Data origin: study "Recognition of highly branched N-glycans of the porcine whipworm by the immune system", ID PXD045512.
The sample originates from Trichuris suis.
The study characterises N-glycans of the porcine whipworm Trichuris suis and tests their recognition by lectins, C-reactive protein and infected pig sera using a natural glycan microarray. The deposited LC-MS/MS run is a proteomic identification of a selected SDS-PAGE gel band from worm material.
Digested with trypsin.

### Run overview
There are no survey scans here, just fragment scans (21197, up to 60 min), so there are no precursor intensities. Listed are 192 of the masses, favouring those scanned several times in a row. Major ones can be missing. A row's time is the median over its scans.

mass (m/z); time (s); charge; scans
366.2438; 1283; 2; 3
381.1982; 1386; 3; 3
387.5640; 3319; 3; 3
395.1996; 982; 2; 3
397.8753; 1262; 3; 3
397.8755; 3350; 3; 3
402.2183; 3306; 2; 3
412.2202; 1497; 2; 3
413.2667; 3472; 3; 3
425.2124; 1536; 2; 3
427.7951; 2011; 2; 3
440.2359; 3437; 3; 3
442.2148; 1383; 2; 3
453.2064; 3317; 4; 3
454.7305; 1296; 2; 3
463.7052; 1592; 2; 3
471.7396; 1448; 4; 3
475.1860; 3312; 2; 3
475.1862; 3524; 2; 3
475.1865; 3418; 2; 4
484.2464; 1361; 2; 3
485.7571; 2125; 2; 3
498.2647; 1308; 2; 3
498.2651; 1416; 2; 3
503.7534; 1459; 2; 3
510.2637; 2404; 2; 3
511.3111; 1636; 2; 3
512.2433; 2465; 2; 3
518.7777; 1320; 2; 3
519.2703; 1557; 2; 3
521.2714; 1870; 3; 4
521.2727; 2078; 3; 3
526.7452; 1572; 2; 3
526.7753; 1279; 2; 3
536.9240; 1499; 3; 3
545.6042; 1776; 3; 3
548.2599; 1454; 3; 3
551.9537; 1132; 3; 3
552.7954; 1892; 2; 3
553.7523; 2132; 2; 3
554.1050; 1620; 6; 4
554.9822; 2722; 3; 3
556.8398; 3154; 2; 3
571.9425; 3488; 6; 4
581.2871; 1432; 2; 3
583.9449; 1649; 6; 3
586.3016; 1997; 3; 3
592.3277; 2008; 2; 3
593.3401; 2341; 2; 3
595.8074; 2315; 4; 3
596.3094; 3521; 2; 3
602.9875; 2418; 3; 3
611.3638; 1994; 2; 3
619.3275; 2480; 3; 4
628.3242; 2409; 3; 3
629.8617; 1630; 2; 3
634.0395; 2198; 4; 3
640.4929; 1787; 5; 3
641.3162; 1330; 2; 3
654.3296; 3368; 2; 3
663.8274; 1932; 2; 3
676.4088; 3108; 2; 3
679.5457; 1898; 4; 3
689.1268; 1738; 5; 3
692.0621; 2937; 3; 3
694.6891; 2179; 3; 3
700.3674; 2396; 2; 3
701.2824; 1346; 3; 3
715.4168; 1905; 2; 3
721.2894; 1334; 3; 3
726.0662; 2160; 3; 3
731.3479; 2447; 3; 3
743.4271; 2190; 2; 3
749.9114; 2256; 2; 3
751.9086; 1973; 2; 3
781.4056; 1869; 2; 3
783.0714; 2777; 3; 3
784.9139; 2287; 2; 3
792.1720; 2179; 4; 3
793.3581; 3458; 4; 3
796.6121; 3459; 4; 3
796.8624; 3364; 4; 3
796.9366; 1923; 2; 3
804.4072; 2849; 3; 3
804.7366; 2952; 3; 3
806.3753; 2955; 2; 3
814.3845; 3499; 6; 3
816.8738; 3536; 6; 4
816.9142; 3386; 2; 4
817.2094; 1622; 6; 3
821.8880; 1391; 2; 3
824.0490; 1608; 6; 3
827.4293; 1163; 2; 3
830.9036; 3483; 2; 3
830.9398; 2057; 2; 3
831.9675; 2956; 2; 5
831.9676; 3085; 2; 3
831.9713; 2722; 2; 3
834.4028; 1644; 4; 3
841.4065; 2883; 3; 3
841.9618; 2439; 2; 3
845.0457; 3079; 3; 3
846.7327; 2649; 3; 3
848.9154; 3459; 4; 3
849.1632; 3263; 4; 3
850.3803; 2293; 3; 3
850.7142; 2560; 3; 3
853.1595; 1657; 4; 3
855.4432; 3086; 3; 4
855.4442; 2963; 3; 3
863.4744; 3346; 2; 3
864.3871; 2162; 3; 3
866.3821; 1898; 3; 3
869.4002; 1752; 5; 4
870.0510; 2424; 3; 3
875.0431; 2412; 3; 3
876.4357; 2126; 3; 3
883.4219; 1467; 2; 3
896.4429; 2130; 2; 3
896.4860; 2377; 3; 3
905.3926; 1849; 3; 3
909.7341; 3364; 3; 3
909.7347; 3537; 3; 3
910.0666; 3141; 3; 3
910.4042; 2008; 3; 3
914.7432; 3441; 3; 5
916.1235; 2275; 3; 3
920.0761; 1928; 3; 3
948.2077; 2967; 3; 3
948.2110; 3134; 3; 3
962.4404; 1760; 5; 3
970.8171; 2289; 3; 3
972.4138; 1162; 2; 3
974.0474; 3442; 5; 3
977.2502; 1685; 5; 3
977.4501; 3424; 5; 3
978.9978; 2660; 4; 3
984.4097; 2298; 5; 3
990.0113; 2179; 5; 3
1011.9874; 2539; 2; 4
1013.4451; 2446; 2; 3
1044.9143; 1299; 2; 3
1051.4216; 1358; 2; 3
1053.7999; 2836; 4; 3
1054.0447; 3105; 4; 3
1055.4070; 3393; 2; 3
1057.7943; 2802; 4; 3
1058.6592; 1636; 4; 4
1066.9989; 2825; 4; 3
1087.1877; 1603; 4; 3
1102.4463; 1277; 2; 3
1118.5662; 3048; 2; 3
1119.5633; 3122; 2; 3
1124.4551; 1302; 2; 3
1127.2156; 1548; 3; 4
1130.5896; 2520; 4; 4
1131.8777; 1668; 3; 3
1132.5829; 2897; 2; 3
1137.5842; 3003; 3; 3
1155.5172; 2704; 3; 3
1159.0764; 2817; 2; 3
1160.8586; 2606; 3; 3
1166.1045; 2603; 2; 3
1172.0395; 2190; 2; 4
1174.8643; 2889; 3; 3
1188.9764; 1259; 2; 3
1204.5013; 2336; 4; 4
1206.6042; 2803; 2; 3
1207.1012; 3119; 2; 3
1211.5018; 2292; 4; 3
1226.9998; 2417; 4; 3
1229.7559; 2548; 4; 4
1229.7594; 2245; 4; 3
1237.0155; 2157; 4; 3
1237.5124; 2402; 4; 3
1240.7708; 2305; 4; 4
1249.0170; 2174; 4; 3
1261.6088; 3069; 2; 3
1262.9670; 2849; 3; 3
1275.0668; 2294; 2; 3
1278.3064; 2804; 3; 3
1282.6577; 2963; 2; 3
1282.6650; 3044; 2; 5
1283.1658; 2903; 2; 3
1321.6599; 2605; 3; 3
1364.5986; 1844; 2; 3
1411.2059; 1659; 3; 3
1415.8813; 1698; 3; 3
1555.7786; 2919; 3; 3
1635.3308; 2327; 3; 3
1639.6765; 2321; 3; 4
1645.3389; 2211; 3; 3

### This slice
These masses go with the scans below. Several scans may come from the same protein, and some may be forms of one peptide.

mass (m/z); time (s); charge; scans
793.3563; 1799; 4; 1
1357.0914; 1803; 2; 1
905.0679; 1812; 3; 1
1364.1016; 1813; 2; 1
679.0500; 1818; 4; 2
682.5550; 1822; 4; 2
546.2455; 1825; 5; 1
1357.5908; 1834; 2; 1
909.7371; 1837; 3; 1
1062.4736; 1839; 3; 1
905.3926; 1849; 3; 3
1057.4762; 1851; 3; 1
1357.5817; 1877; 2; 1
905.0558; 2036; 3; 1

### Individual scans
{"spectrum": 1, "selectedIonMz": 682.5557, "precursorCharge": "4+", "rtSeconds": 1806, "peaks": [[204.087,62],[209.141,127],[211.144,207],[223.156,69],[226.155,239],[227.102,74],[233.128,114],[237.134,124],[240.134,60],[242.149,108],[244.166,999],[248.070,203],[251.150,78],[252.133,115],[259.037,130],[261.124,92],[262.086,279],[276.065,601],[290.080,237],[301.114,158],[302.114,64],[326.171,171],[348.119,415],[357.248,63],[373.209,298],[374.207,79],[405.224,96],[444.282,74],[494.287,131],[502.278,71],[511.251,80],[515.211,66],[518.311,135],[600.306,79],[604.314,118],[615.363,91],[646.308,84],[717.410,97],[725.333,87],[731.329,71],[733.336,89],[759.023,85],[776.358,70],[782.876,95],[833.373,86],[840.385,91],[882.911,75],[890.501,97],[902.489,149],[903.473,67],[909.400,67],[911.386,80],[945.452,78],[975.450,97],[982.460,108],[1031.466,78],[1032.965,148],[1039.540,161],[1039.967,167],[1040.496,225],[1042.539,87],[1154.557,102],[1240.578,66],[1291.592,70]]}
Peptide call: DC[Carbamidomethyl]YPLDGQVDVC[Propionamide]HDHGQIC[Carbamidomethyl]SLPK
Confidence: 90%
Fragment ions: {"226.16": "y2-H2O", "244.17": "y2", "248.07": "a2", "276.07": "b2", "301.11": "int(DGQ)", "326.17": "int(PLD)", "357.25": "y3", "374.21": "int(YPL)", "444.28": "y4", "511.25": "int(PLDGQ)", "604.31": "y5", "646.31": "y11++", "717.41": "y6", "733.34": "y12++", "782.88": "y13++", "840.39": "y14++", "902.49": "y8", "945.45": "y16-NH3++", "982.46": "y17++", "1031.47": "y18-NH3++", "1039.54": "y9", "1039.97": "y18++", "1154.56": "y10"}

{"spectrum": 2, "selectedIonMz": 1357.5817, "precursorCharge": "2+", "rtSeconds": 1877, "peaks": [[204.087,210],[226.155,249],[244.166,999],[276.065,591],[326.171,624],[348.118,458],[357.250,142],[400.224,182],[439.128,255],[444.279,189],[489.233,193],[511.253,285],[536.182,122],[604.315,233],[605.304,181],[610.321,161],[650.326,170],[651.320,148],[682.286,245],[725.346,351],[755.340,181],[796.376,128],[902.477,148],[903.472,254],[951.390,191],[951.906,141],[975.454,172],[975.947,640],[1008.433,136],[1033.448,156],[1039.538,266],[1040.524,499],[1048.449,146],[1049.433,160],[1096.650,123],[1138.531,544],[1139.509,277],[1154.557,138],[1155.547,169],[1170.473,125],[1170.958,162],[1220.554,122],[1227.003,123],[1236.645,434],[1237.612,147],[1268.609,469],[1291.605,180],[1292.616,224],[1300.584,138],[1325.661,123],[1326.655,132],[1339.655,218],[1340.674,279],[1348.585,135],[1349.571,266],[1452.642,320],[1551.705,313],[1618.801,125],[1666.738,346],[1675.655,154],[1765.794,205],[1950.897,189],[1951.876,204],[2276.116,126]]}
Relative to scan 1, the neutral mass is about 13.04 Da lighter. The peaks in common include that scan's b2, y2, y3, y4 and y5. Shifted by that mass, divided by the ion's charge: that scan's y17++ to 975.95, y18++ to 1033.45.
Peptide call: DC[Carbamidomethyl]YPLDGQVDVC[Carbamidomethyl]HDHGQ[Deamidated]IC[Carbamidomethyl]SLPK
Confidence: 85%
Fragment ions: {"226.16": "y2-H2O", "244.17": "y2", "276.07": "b2", "326.17": "int(PLD)", "357.25": "y3", "439.13": "b3", "444.28": "y4", "489.23": "int(YPLD)", "511.25": "int(PLDGQ)", "536.18": "b4", "604.32": "y5", "610.32": "int(PLDGQV)", "903.47": "y8", "975.95": "y17++", "1033.45": "y18++", "1040.52": "y9", "1048.45": "b9", "1138.53": "y20++", "1155.55": "y10", "1170.47": "b20-H2O++", "1170.96": "b20-NH3++", "1227.00": "b21-H2O++", "1292.62": "y11", "1348.59": "precursor-H2O++", "1452.64": "y12", "1551.71": "y13", "1666.74": "y14", "1765.79": "y15", "1950.90": "y17"}

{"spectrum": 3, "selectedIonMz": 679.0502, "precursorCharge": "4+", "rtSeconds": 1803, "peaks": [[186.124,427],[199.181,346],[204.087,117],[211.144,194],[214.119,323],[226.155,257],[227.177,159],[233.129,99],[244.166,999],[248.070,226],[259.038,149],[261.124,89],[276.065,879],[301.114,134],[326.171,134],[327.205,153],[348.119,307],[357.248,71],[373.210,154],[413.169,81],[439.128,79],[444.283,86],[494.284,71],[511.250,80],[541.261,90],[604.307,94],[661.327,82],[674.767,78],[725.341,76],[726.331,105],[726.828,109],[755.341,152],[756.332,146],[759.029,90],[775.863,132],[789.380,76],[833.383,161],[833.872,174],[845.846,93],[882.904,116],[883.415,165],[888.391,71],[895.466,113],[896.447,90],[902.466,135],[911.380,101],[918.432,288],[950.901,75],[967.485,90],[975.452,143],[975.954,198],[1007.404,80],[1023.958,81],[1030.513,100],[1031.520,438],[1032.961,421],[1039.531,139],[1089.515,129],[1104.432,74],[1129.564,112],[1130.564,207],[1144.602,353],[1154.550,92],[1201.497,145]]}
Relative to scan 2, this peptide measures about 0.98 Da lighter. Shared peaks include scan 2's b2, b3, y2, y3, y4 and y5. Moved by the same mass, divided by the ion's charge: that scan's y9 to 1039.53, y10 to 1154.55, y17++ to 975.45, y18++ to 1032.96.
Peptide call: DC[Carbamidomethyl]YPLDGQVDVC[Carbamidomethyl]HDHGQIC[Carbamidomethyl]SLPK
Confidence: 99%
Fragment ions: {"226.16": "y2-H2O", "244.17": "y2", "248.07": "a2", "276.07": "b2", "301.11": "int(DGQ)", "326.17": "int(PLD)", "357.25": "y3", "439.13": "b3", "444.28": "y4", "511.25": "int(PLDGQ)", "604.31": "y5", "726.33": "y12++", "726.83": "y12++ M+1", "759.03": "y20+++", "775.86": "y13++", "833.38": "y14++", "882.90": "y15++", "902.47": "y8", "975.45": "y17++", "975.95": "y17++ M+1", "1023.96": "y18-H2O++", "1032.96": "y18++", "1039.53": "y9", "1089.52": "y19++", "1154.55": "y10"}

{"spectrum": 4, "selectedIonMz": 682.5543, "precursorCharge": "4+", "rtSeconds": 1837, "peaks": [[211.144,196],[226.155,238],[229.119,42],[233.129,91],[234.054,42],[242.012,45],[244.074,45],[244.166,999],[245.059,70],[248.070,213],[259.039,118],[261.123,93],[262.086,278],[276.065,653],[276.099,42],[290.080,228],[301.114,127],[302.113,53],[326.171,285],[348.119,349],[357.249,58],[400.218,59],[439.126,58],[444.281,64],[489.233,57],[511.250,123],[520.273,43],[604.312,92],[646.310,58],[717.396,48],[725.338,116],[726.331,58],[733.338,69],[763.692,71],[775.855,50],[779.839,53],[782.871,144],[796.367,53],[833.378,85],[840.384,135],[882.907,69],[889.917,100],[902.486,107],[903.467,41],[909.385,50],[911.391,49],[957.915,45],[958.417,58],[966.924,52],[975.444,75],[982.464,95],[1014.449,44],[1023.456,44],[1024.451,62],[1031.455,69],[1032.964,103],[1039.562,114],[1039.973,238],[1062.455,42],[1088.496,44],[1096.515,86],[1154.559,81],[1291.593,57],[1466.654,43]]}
The same precursor as scan 1. Shared peaks include scan 1's y6, y10, y11++, y12++, y13++, y14++, y17++ and y18++.
Peptide call: DC[Carbamidomethyl]YPLDGQVDVC[Propionamide]HDHGQIC[Carbamidomethyl]SLPK
Confidence: 90%
Fragment ions: {"211.14": "int(PL)", "226.16": "y2-H2O", "229.12": "int(LD)", "233.13": "int(YP-CO)", "244.17": "y2", "248.07": "a2", "261.12": "int(YP)", "276.07": "b2", "301.11": "int(DGQ)", "326.17": "int(PLD)", "357.25": "y3", "439.13": "b3", "444.28": "y4", "489.23": "int(YPLD)", "511.25": "int(PLDGQ)", "520.27": "y9++", "604.31": "y5", "646.31": "y11++", "717.40": "y6", "733.34": "y12++", "763.69": "y20+++", "782.87": "y13++", "840.38": "y14++", "889.92": "y15++", "982.46": "y17++", "1031.46": "y18-NH3++", "1039.97": "y18++", "1062.46": "b18++", "1096.52": "y19++", "1154.56": "y10"}

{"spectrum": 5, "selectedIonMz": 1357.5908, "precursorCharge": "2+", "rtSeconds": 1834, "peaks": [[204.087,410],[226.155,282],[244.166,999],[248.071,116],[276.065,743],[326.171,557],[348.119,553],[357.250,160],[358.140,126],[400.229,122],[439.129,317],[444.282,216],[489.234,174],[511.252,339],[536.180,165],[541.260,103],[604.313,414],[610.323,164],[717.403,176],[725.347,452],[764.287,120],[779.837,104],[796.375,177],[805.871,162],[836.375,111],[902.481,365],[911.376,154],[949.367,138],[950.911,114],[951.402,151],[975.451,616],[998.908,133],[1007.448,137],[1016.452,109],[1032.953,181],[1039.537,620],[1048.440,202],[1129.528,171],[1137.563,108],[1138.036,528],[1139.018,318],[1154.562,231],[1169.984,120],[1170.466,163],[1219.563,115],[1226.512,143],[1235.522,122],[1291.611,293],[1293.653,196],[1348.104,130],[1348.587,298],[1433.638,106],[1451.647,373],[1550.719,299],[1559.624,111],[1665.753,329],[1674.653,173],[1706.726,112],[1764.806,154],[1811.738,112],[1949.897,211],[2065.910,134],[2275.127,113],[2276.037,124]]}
Peptide call: DC[Carbamidomethyl]YPLDGQVDVC[Carbamidomethyl]HDHGQIC[Carbamidomethyl]SLPK isolated at M+1
Confidence: 99%
Fragment ions: {"226.16": "y2-H2O", "244.17": "y2", "248.07": "a2", "276.07": "b2", "326.17": "int(PLD)", "357.25": "y3", "439.13": "b3", "444.28": "y4", "489.23": "int(YPLD)", "511.25": "int(PLDGQ)", "536.18": "b4", "604.31": "y5", "610.32": "int(PLDGQV)", "717.40": "y6", "764.29": "b6", "902.48": "y8", "949.37": "b8", "975.45": "y17++", "998.91": "b17++", "1039.54": "y9", "1048.44": "b9", "1129.53": "y20-NH3++", "1138.04": "y20++", "1154.56": "y10", "1170.47": "b20-NH3++", "1219.56": "y21++", "1226.51": "b21-H2O++", "1235.52": "b21++", "1291.61": "y11", "1348.59": "precursor-NH3++", "1433.64": "y12-H2O", "1451.65": "y12", "1550.72": "y13", "1559.62": "b13", "1665.75": "y14", "1674.65": "b14", "1764.81": "y15", "1949.90": "y17"}

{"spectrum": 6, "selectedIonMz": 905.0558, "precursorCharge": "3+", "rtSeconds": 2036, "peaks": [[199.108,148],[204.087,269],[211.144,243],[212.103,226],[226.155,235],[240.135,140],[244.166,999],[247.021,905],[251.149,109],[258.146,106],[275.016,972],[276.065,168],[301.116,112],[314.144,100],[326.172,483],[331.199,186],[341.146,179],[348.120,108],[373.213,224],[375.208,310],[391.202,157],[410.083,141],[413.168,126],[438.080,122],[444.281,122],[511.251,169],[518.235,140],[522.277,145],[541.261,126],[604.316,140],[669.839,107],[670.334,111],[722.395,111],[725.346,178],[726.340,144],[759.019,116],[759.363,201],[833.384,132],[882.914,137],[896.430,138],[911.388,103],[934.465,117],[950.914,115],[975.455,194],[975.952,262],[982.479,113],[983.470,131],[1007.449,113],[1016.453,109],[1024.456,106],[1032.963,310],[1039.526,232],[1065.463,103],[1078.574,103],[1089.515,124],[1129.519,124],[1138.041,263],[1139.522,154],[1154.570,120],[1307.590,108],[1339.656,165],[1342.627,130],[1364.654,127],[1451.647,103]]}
Same neutral mass as scan 3, at another charge, but 4 min later. The peaks in common include that scan's y9, y10, y12++, y14++, y15++, y17++, y18++ and y19++.
Peptide call: DC[Carbamidomethyl]YPLDGQVDVC[Carbamidomethyl]HDHGQIC[Carbamidomethyl]SLPK
Confidence: 90%
Fragment ions: {"226.16": "y2-H2O", "244.17": "y2", "276.07": "b2", "301.12": "int(DGQ)", "326.17": "int(PLD)", "444.28": "y4", "511.25": "int(PLDGQ)", "604.32": "y5", "726.34": "y12++", "833.38": "y14++", "882.91": "y15++", "975.46": "y17++", "975.95": "y17++ M+1", "1024.46": "y18-NH3++", "1032.96": "y18++", "1039.53": "y9", "1089.52": "y19++", "1129.52": "y20-NH3++", "1138.04": "y20++", "1154.57": "y10", "1451.65": "y12"}

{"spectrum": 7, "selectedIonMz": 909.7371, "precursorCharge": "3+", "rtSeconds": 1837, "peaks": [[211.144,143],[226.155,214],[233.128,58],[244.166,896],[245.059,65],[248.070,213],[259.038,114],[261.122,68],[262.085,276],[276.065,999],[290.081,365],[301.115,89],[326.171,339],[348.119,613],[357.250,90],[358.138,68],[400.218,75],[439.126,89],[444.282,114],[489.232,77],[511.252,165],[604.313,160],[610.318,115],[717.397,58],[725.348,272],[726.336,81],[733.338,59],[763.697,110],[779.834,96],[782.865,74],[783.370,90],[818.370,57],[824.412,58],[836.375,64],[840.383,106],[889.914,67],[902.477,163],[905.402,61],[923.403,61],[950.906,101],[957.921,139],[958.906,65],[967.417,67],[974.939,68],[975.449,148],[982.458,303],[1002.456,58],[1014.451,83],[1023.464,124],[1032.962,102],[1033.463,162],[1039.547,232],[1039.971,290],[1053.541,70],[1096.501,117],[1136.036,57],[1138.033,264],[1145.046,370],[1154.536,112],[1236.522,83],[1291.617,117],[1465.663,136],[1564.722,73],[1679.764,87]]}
Same neutral mass as scan 4, in a different charge state and at about the same time. The peaks in common include scan 4's y6, y12++, y13++, y14++, y15++, y17++, y18++ and y20+++.
Peptide call: DC[Carbamidomethyl]YPLDGQVDVC[Propionamide]HDHGQIC[Carbamidomethyl]SLPK
Confidence: 90%
Fragment ions: {"211.14": "int(PL)", "226.16": "y2-H2O", "233.13": "int(YP-CO)", "244.17": "y2", "248.07": "a2", "261.12": "int(YP)", "276.07": "b2", "301.12": "int(DGQ)", "326.17": "int(PLD)", "357.25": "y3", "439.13": "b3", "444.28": "y4", "489.23": "int(YPLD)", "511.25": "int(PLDGQ)", "604.31": "y5", "610.32": "int(PLDGQV)", "717.40": "y6", "733.34": "y12++", "763.70": "y20+++", "782.87": "y13++", "783.37": "y13++ M+1", "840.38": "y14++", "889.91": "y15++", "902.48": "y8", "982.46": "y17++", "1039.97": "y18++", "1136.04": "y20-H2O++", "1145.05": "y20++", "1291.62": "y11", "1465.66": "y12", "1564.72": "y13", "1679.76": "y14"}

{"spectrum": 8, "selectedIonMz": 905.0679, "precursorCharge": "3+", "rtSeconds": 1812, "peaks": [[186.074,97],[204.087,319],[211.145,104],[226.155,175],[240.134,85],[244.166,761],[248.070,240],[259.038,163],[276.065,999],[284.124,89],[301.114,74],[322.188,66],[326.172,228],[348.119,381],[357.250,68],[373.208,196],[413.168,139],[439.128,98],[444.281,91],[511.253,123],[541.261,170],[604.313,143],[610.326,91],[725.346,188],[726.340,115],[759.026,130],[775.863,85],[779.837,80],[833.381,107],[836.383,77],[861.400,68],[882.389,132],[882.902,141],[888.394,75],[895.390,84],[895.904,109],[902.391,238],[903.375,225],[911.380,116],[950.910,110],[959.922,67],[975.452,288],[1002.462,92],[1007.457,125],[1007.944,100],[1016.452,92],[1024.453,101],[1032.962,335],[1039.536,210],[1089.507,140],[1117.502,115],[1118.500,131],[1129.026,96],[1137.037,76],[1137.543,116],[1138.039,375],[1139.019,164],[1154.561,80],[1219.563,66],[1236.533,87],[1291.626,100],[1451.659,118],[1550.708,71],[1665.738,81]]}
The same neutral mass as scan 3, in a different charge state and at about the same time. Recurring here: that scan's y9, y10, y13++, y14++, y17++, y18++, y19++ and y20+++.
Peptide call: DC[Carbamidomethyl]YPLDGQVDVC[Carbamidomethyl]HDHGQIC[Carbamidomethyl]SLPK
Confidence: 99%
Fragment ions: {"211.15": "int(PL)", "226.16": "y2-H2O", "244.17": "y2", "248.07": "a2", "276.07": "b2", "301.11": "int(DGQ)", "326.17": "int(PLD)", "357.25": "y3", "439.13": "b3", "444.28": "y4", "511.25": "int(PLDGQ)", "604.31": "y5", "759.03": "y20+++", "775.86": "y13++", "833.38": "y14++", "975.45": "y17++", "1024.45": "y18-NH3++", "1032.96": "y18++", "1039.54": "y9", "1089.51": "y19++", "1129.03": "y20-H2O++", "1137.54": "y10-NH3", "1138.04": "y20++", "1154.56": "y10", "1219.56": "y21++", "1291.63": "y11", "1451.66": "y12", "1550.71": "y13", "1665.74": "y14"}

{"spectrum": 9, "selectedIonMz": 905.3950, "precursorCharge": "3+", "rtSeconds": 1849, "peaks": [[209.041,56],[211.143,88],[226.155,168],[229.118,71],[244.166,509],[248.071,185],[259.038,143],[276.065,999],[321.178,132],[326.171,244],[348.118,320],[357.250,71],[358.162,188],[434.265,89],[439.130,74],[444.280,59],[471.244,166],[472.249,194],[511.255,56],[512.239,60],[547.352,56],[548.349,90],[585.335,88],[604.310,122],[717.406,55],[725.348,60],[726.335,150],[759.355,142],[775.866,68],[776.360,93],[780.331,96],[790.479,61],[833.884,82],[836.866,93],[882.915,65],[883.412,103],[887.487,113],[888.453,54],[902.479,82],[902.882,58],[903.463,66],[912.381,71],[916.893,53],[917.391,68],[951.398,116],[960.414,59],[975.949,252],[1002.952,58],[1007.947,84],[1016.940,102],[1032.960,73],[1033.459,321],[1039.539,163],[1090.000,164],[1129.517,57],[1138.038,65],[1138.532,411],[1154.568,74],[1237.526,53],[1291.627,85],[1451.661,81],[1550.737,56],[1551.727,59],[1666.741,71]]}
The same neutral mass as scan 2, at another charge and at about the same time. A modification may sit on another residue here, which would move the fragments between the two sites. Shared peaks include scan 2's b3, y2, y3, y4, y5, y17++, y18++ and y20++.
Peptide call: DC[Carbamidomethyl]YPLDGQ[Deamidated]VDVC[Carbamidomethyl]HDHGQIC[Carbamidomethyl]SLPK
Confidence: 80%
Fragment ions: {"211.14": "int(PL)", "226.16": "y2-H2O", "229.12": "int(LD)", "244.17": "y2", "248.07": "a2", "276.07": "b2", "326.17": "int(PLD)", "357.25": "y3", "439.13": "b3", "444.28": "y4", "512.24": "int(PLDGQ[Deamidated])", "604.31": "y5", "717.41": "y6", "726.34": "y12++", "759.36": "y20+++", "775.87": "y13++", "882.92": "y15++", "883.41": "y15++ M+1", "902.48": "y8", "975.95": "y17++", "1033.46": "y18++", "1039.54": "y9", "1090.00": "y19++", "1129.52": "y20-H2O++", "1138.53": "y20++", "1154.57": "y10", "1291.63": "y11", "1451.66": "y12", "1550.74": "y13"}

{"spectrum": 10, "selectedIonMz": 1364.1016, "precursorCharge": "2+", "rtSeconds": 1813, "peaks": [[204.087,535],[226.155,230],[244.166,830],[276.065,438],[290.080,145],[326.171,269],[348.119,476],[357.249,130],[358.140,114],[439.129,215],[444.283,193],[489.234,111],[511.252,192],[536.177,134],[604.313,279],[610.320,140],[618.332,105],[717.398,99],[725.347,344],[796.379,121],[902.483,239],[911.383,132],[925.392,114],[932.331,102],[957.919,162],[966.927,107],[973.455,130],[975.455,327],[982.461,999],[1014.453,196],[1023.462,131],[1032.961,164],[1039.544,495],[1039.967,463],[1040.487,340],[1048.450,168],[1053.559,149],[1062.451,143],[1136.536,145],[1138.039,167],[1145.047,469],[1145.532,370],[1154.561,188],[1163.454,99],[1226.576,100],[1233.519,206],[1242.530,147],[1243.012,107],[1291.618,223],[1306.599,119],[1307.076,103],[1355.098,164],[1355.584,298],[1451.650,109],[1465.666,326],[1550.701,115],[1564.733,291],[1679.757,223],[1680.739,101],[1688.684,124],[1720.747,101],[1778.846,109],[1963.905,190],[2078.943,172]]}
The same neutral mass as scan 4, in a different charge state and at about the same time. Shared peaks include that scan's y2, y3, y4, y5, y6, y10, y17++ and y18++.
Peptide call: DC[Carbamidomethyl]YPLDGQVDVC[Propionamide]HDHGQIC[Carbamidomethyl]SLPK
Confidence: 90%
Fragment ions: {"226.16": "y2-H2O", "244.17": "y2", "276.07": "b2", "326.17": "int(PLD)", "357.25": "y3", "439.13": "b3", "444.28": "y4", "489.23": "int(YPLD)", "511.25": "int(PLDGQ)", "536.18": "b4", "604.31": "y5", "610.32": "int(PLDGQV)", "717.40": "y6", "902.48": "y8", "932.33": "b8-NH3", "973.46": "y17-H2O++", "982.46": "y17++", "1039.54": "y9", "1039.97": "y18++", "1048.45": "b9", "1062.45": "b18++", "1136.54": "y10-H2O", "1145.05": "y20++", "1154.56": "y10", "1163.45": "b10", "1226.58": "y21++", "1233.52": "b21-H2O++", "1242.53": "b21++", "1291.62": "y11", "1306.60": "y22++", "1355.10": "precursor-H2O++", "1355.58": "precursor-NH3++", "1465.67": "y12", "1564.73": "y13", "1679.76": "y14", "1688.68": "b14", "1778.85": "y15", "1963.91": "y17", "2078.94": "y18"}

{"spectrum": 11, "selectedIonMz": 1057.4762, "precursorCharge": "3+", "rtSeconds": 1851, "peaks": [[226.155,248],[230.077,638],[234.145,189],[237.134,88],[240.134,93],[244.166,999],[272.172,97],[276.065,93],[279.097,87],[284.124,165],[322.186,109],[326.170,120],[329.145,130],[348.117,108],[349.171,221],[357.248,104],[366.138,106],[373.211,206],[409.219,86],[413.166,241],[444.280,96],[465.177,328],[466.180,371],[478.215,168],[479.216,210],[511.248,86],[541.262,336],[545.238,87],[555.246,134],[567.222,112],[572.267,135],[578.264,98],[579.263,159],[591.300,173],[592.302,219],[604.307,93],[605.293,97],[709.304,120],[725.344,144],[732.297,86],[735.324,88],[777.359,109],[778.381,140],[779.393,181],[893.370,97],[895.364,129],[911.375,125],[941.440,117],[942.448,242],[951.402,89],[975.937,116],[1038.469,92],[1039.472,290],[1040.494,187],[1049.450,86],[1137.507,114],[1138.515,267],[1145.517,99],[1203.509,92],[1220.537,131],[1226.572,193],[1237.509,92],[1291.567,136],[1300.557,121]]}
Peptide call: DNVKDC[Carbamidomethyl]YPLDGQVDVC[Carbamidomethyl]HDHGQ[Deamidated]IC[Carbamidomethyl]SLPK
Confidence: 40%
Competing matches: DNVKDC[Carbamidomethyl]YPLDGQ[Deamidated]VDVC[Carbamidomethyl]HDHGQIC[Carbamidomethyl]SLPK (confidence 35%); DNVKDC[Carbamidomethyl]YPLDGQVDVC[Carbamidomethyl]HDHGQIC[Carbamidomethyl]SLPK isolated at M+1 (confidence 10%)
Fragment ions for the first candidate: {"226.16": "y2-H2O", "230.08": "b2", "244.17": "y2", "326.17": "int(PLD)", "329.15": "b3", "357.25": "y3", "444.28": "y4", "511.25": "int(PLDGQ)", "555.25": "b5-NH3", "567.22": "int(KDC[Carbamidomethyl]Y)", "572.27": "b5", "604.31": "y5", "732.30": "b6", "895.36": "b7", "975.94": "y17++", "1138.52": "y20++", "1203.51": "b10-NH3", "1220.54": "b10", "1291.57": "y22-NH3++"}

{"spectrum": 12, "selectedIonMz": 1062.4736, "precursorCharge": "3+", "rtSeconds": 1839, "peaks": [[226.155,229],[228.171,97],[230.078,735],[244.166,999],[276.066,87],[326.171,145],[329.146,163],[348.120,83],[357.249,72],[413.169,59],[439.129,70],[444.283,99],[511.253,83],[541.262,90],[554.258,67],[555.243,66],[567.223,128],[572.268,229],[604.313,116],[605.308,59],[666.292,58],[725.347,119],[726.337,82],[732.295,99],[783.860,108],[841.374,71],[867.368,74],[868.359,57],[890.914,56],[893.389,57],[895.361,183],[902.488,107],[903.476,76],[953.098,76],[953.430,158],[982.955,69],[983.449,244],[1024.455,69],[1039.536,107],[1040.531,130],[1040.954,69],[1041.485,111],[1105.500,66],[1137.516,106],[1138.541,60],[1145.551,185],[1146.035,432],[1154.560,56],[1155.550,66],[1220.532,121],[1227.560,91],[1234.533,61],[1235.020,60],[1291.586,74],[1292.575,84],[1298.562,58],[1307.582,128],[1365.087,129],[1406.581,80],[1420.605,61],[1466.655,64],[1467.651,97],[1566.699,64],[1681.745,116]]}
Against scan 8, the neutral mass is about 472.22 Da heavier. The peaks in common include scan 8's y2, y3, y4, y5, y9 and y10.
Peptide call: DNVKDC[Carbamidomethyl]YPLDGQVDVC[Carbamidomethyl]H[Oxidation]DHGQIC[Carbamidomethyl]SLPK
Confidence: 75%
Fragment ions: {"226.16": "y2-H2O", "228.17": "int(VK)", "230.08": "b2", "244.17": "y2", "276.07": "int(DC[Carbamidomethyl])", "326.17": "int(PLD)", "329.15": "b3", "357.25": "y3", "439.13": "int(DC[Carbamidomethyl]Y)", "444.28": "y4", "511.25": "int(PLDGQ)", "554.26": "b5-H2O", "555.24": "b5-NH3", "567.22": "int(KDC[Carbamidomethyl]Y)", "572.27": "b5", "604.31": "y5", "732.30": "b6", "783.86": "y13++", "841.37": "y14++", "867.37": "a7", "890.91": "y15++", "895.36": "b7", "902.49": "y8", "953.10": "y24+++", "953.43": "y24+++ M+1", "983.45": "y17++", "1039.54": "y9", "1040.53": "y9 M+1", "1040.95": "y18++", "1105.50": "b9", "1146.04": "y20++", "1154.56": "y10", "1220.53": "b10", "1227.56": "y21++", "1235.02": "b21++", "1298.56": "y22-H2O++", "1307.58": "y22++", "1365.09": "y23++", "1406.58": "b24-NH3++", "1467.65": "y12", "1566.70": "y13", "1681.75": "y14"}

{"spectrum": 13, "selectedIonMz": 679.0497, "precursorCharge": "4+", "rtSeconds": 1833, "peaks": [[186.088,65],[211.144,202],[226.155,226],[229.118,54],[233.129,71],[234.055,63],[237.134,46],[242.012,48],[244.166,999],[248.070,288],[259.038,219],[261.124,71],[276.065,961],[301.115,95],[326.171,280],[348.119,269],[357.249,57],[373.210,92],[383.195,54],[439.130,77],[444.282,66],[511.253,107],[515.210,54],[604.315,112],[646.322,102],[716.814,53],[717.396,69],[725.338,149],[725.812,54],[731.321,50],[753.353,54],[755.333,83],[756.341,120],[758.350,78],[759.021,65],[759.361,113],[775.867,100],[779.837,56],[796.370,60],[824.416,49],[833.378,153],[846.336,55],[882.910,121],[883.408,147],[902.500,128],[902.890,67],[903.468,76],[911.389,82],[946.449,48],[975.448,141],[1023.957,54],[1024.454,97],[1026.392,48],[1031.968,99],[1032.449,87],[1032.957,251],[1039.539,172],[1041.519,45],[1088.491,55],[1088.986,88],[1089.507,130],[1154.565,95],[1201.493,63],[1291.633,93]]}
The same precursor as scan 3. Recurring here: scan 3's y10, y13++, y14++, y15++, y17++, y18++, y19++ and y20+++.
Peptide call: DC[Carbamidomethyl]YPLDGQVDVC[Carbamidomethyl]HDHGQIC[Carbamidomethyl]SLPK
Confidence: 99%
Fragment ions: {"186.09": "int(GQ)", "211.14": "int(PL)", "226.16": "y2-H2O", "229.12": "int(LD)", "233.13": "int(YP-CO)", "244.17": "y2", "248.07": "a2", "261.12": "int(YP)", "276.07": "b2", "301.12": "int(DGQ)", "326.17": "int(PLD)", "357.25": "y3", "383.20": "int(PLDG)", "439.13": "b3", "444.28": "y4", "511.25": "int(PLDGQ)", "604.32": "y5", "646.32": "y11++", "717.40": "y6", "759.02": "y20+++", "759.36": "y20+++ M+1", "775.87": "y13++", "833.38": "y14++", "882.91": "y15++", "883.41": "y15++ M+1", "975.45": "y17++", "1023.96": "y18-H2O++", "1024.45": "y18-NH3++", "1032.96": "y18++", "1039.54": "y9", "1089.51": "y19++", "1154.57": "y10", "1291.63": "y11"}

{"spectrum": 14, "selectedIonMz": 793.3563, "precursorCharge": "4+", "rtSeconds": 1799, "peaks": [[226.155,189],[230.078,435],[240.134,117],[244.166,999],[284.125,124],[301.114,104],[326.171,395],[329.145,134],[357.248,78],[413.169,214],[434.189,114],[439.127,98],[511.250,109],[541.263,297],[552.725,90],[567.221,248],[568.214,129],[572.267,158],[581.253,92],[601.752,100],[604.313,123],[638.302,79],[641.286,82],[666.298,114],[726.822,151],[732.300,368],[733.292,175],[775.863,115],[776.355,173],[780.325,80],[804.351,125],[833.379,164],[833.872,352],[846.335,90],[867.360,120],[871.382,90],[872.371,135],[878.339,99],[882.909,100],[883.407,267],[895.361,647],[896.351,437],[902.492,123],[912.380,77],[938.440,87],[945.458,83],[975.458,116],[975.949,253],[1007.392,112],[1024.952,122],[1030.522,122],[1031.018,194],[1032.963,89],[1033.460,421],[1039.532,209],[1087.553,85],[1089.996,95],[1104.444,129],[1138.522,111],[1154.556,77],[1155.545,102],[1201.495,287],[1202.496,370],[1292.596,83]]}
Peptide call: DNVKDC[Carbamidomethyl]YPLDGQ[Deamidated]VDVC[Carbamidomethyl]HDHGQIC[Carbamidomethyl]SLPK
Confidence: 15%
Competing matches: DNVKDC[Carbamidomethyl]YPLDGQVDVC[Carbamidomethyl]HDHGQ[Deamidated]IC[Carbamidomethyl]SLPK (confidence 10%)
These differ only in where the modification sits.
Fragment ions for the first candidate: {"226.16": "y2-H2O", "230.08": "b2", "244.17": "y2", "326.17": "int(PLD)", "329.15": "b3", "357.25": "y3", "439.13": "int(DC[Carbamidomethyl]Y)", "567.22": "int(KDC[Carbamidomethyl]Y)", "572.27": "b5", "601.75": "b10-H2O++", "604.31": "y5", "732.30": "b6", "775.86": "y13++", "833.38": "y14++", "867.36": "a7", "878.34": "b7-NH3", "882.91": "y15++", "895.36": "b7", "938.44": "y16-H2O++", "975.95": "y17++", "1024.95": "y18-NH3++", "1033.46": "y18++", "1039.53": "y9", "1090.00": "y19++", "1138.52": "y20++", "1154.56": "y10", "1202.50": "b10-H2O"}

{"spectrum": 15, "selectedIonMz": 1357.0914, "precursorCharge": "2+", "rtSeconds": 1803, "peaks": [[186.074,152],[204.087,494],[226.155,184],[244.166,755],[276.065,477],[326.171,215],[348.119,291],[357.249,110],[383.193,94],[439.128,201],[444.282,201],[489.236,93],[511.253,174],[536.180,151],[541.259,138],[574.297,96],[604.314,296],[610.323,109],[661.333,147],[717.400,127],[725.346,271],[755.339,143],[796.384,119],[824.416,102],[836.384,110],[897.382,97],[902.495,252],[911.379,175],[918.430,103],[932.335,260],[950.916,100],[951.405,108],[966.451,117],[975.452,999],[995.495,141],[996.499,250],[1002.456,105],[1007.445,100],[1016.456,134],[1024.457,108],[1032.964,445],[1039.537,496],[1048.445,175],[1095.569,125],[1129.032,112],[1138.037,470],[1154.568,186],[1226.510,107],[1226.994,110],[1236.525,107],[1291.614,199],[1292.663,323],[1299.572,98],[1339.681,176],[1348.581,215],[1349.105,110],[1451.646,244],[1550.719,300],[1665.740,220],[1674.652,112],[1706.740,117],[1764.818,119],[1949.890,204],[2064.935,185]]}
The same neutral mass as scan 13, in a different charge state. Recurring here: that scan's y4, y5, y6, y9, y10, y11, y17++ and y18++.
Peptide call: DC[Carbamidomethyl]YPLDGQVDVC[Carbamidomethyl]HDHGQIC[Carbamidomethyl]SLPK
Confidence: 99%
Fragment ions: {"226.16": "y2-H2O", "244.17": "y2", "276.07": "b2", "326.17": "int(PLD)", "357.25": "y3", "383.19": "int(PLDG)", "439.13": "b3", "444.28": "y4", "489.24": "int(YPLD)", "511.25": "int(PLDGQ)", "536.18": "b4", "604.31": "y5", "610.32": "int(PLDGQV)", "717.40": "y6", "932.34": "b8-NH3", "966.45": "y17-H2O++", "975.45": "y17++", "1024.46": "y18-NH3++", "1032.96": "y18++", "1039.54": "y9", "1048.45": "b9", "1129.03": "y20-H2O++", "1138.04": "y20++", "1154.57": "y10", "1226.51": "b21-H2O++", "1226.99": "b21-NH3++", "1291.61": "y11", "1299.57": "y22++", "1348.58": "precursor-NH3++", "1451.65": "y12", "1550.72": "y13", "1665.74": "y14", "1674.65": "b14", "1764.82": "y15", "1949.89": "y17", "2064.94": "y18"}

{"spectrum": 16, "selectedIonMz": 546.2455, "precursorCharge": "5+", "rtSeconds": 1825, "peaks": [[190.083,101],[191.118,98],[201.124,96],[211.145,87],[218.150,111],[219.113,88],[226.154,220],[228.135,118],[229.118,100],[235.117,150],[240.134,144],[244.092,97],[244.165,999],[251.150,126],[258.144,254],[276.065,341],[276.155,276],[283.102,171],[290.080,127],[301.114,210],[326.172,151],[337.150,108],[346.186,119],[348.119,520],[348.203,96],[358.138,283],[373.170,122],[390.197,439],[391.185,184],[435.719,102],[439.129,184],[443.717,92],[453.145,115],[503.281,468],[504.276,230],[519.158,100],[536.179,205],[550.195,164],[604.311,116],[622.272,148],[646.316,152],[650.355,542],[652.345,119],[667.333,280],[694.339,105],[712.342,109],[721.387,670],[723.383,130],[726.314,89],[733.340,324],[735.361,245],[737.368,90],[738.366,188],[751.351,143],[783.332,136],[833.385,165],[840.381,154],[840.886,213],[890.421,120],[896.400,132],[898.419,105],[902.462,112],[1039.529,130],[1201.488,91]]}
Peptide call: DC[Carbamidomethyl]YPLDGQVDVC[Propionamide]HDHGQIC[Carbamidomethyl]SLPK
Confidence: 40%
Fragment ions: {"226.15": "y2-H2O", "244.17": "y2", "276.07": "b2", "301.11": "int(DGQ)", "326.17": "int(PLD)", "439.13": "b3", "536.18": "b4", "604.31": "y5", "646.32": "y11++", "733.34": "y12++", "840.38": "y14++", "840.89": "y14++ M+1", "902.46": "y8", "1039.53": "y9"}

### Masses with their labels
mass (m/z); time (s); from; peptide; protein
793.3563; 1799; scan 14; DNVKDC[Carbamidomethyl]YPLDGQ[Deamidated]VDVC[Carbamidomethyl]HDHGQIC[Carbamidomethyl]SLPK (only a guess); Uncharacterized protein (A0A085N0C9), if the peptide is right
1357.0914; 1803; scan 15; DC[Carbamidomethyl]YPLDGQVDVC[Carbamidomethyl]HDHGQIC[Carbamidomethyl]SLPK; Uncharacterized protein (A0A085N0C9)
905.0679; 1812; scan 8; DC[Carbamidomethyl]YPLDGQVDVC[Carbamidomethyl]HDHGQIC[Carbamidomethyl]SLPK; Uncharacterized protein (A0A085N0C9)
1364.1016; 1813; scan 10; DC[Carbamidomethyl]YPLDGQVDVC[Propionamide]HDHGQIC[Carbamidomethyl]SLPK; Uncharacterized protein (A0A085N0C9)
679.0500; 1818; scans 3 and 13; DC[Carbamidomethyl]YPLDGQVDVC[Carbamidomethyl]HDHGQIC[Carbamidomethyl]SLPK; Uncharacterized protein (A0A085N0C9)
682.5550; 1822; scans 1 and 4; DC[Carbamidomethyl]YPLDGQVDVC[Propionamide]HDHGQIC[Carbamidomethyl]SLPK; Uncharacterized protein (A0A085N0C9)
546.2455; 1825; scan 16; DC[Carbamidomethyl]YPLDGQVDVC[Propionamide]HDHGQIC[Carbamidomethyl]SLPK (only a guess); Uncharacterized protein (A0A085N0C9), if the peptide is right
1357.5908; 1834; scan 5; DC[Carbamidomethyl]YPLDGQVDVC[Carbamidomethyl]HDHGQIC[Carbamidomethyl]SLPK isolated at M+1; Uncharacterized protein (A0A085N0C9)
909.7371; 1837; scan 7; DC[Carbamidomethyl]YPLDGQVDVC[Propionamide]HDHGQIC[Carbamidomethyl]SLPK; Uncharacterized protein (A0A085N0C9)
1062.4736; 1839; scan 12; DNVKDC[Carbamidomethyl]YPLDGQVDVC[Carbamidomethyl]H[Oxidation]DHGQIC[Carbamidomethyl]SLPK (uncertain); Uncharacterized protein (A0A085N0C9), if the peptide is right
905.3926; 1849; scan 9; DC[Carbamidomethyl]YPLDGQ[Deamidated]VDVC[Carbamidomethyl]HDHGQIC[Carbamidomethyl]SLPK (uncertain); Uncharacterized protein (A0A085N0C9), if the peptide is right
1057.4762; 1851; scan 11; DNVKDC[Carbamidomethyl]YPLDGQVDVC[Carbamidomethyl]HDHGQ[Deamidated]IC[Carbamidomethyl]SLPK (modification uncertain); Uncharacterized protein (A0A085N0C9)
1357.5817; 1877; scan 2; DC[Carbamidomethyl]YPLDGQVDVC[Carbamidomethyl]HDHGQ[Deamidated]IC[Carbamidomethyl]SLPK; Uncharacterized protein (A0A085N0C9)
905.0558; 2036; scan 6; DC[Carbamidomethyl]YPLDGQVDVC[Carbamidomethyl]HDHGQIC[Carbamidomethyl]SLPK; Uncharacterized protein (A0A085N0C9)

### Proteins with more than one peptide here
- Scans 1, 2, 3, 4, 5, 6, 7, 8, 10, 11, 13 and 15: 2 peptides of Uncharacterized protein (M514_10152, A0A085N0C9). These scans cover residues 92-118 of its 408 residues. Scans 9, 12, 14 and 16 may belong here too.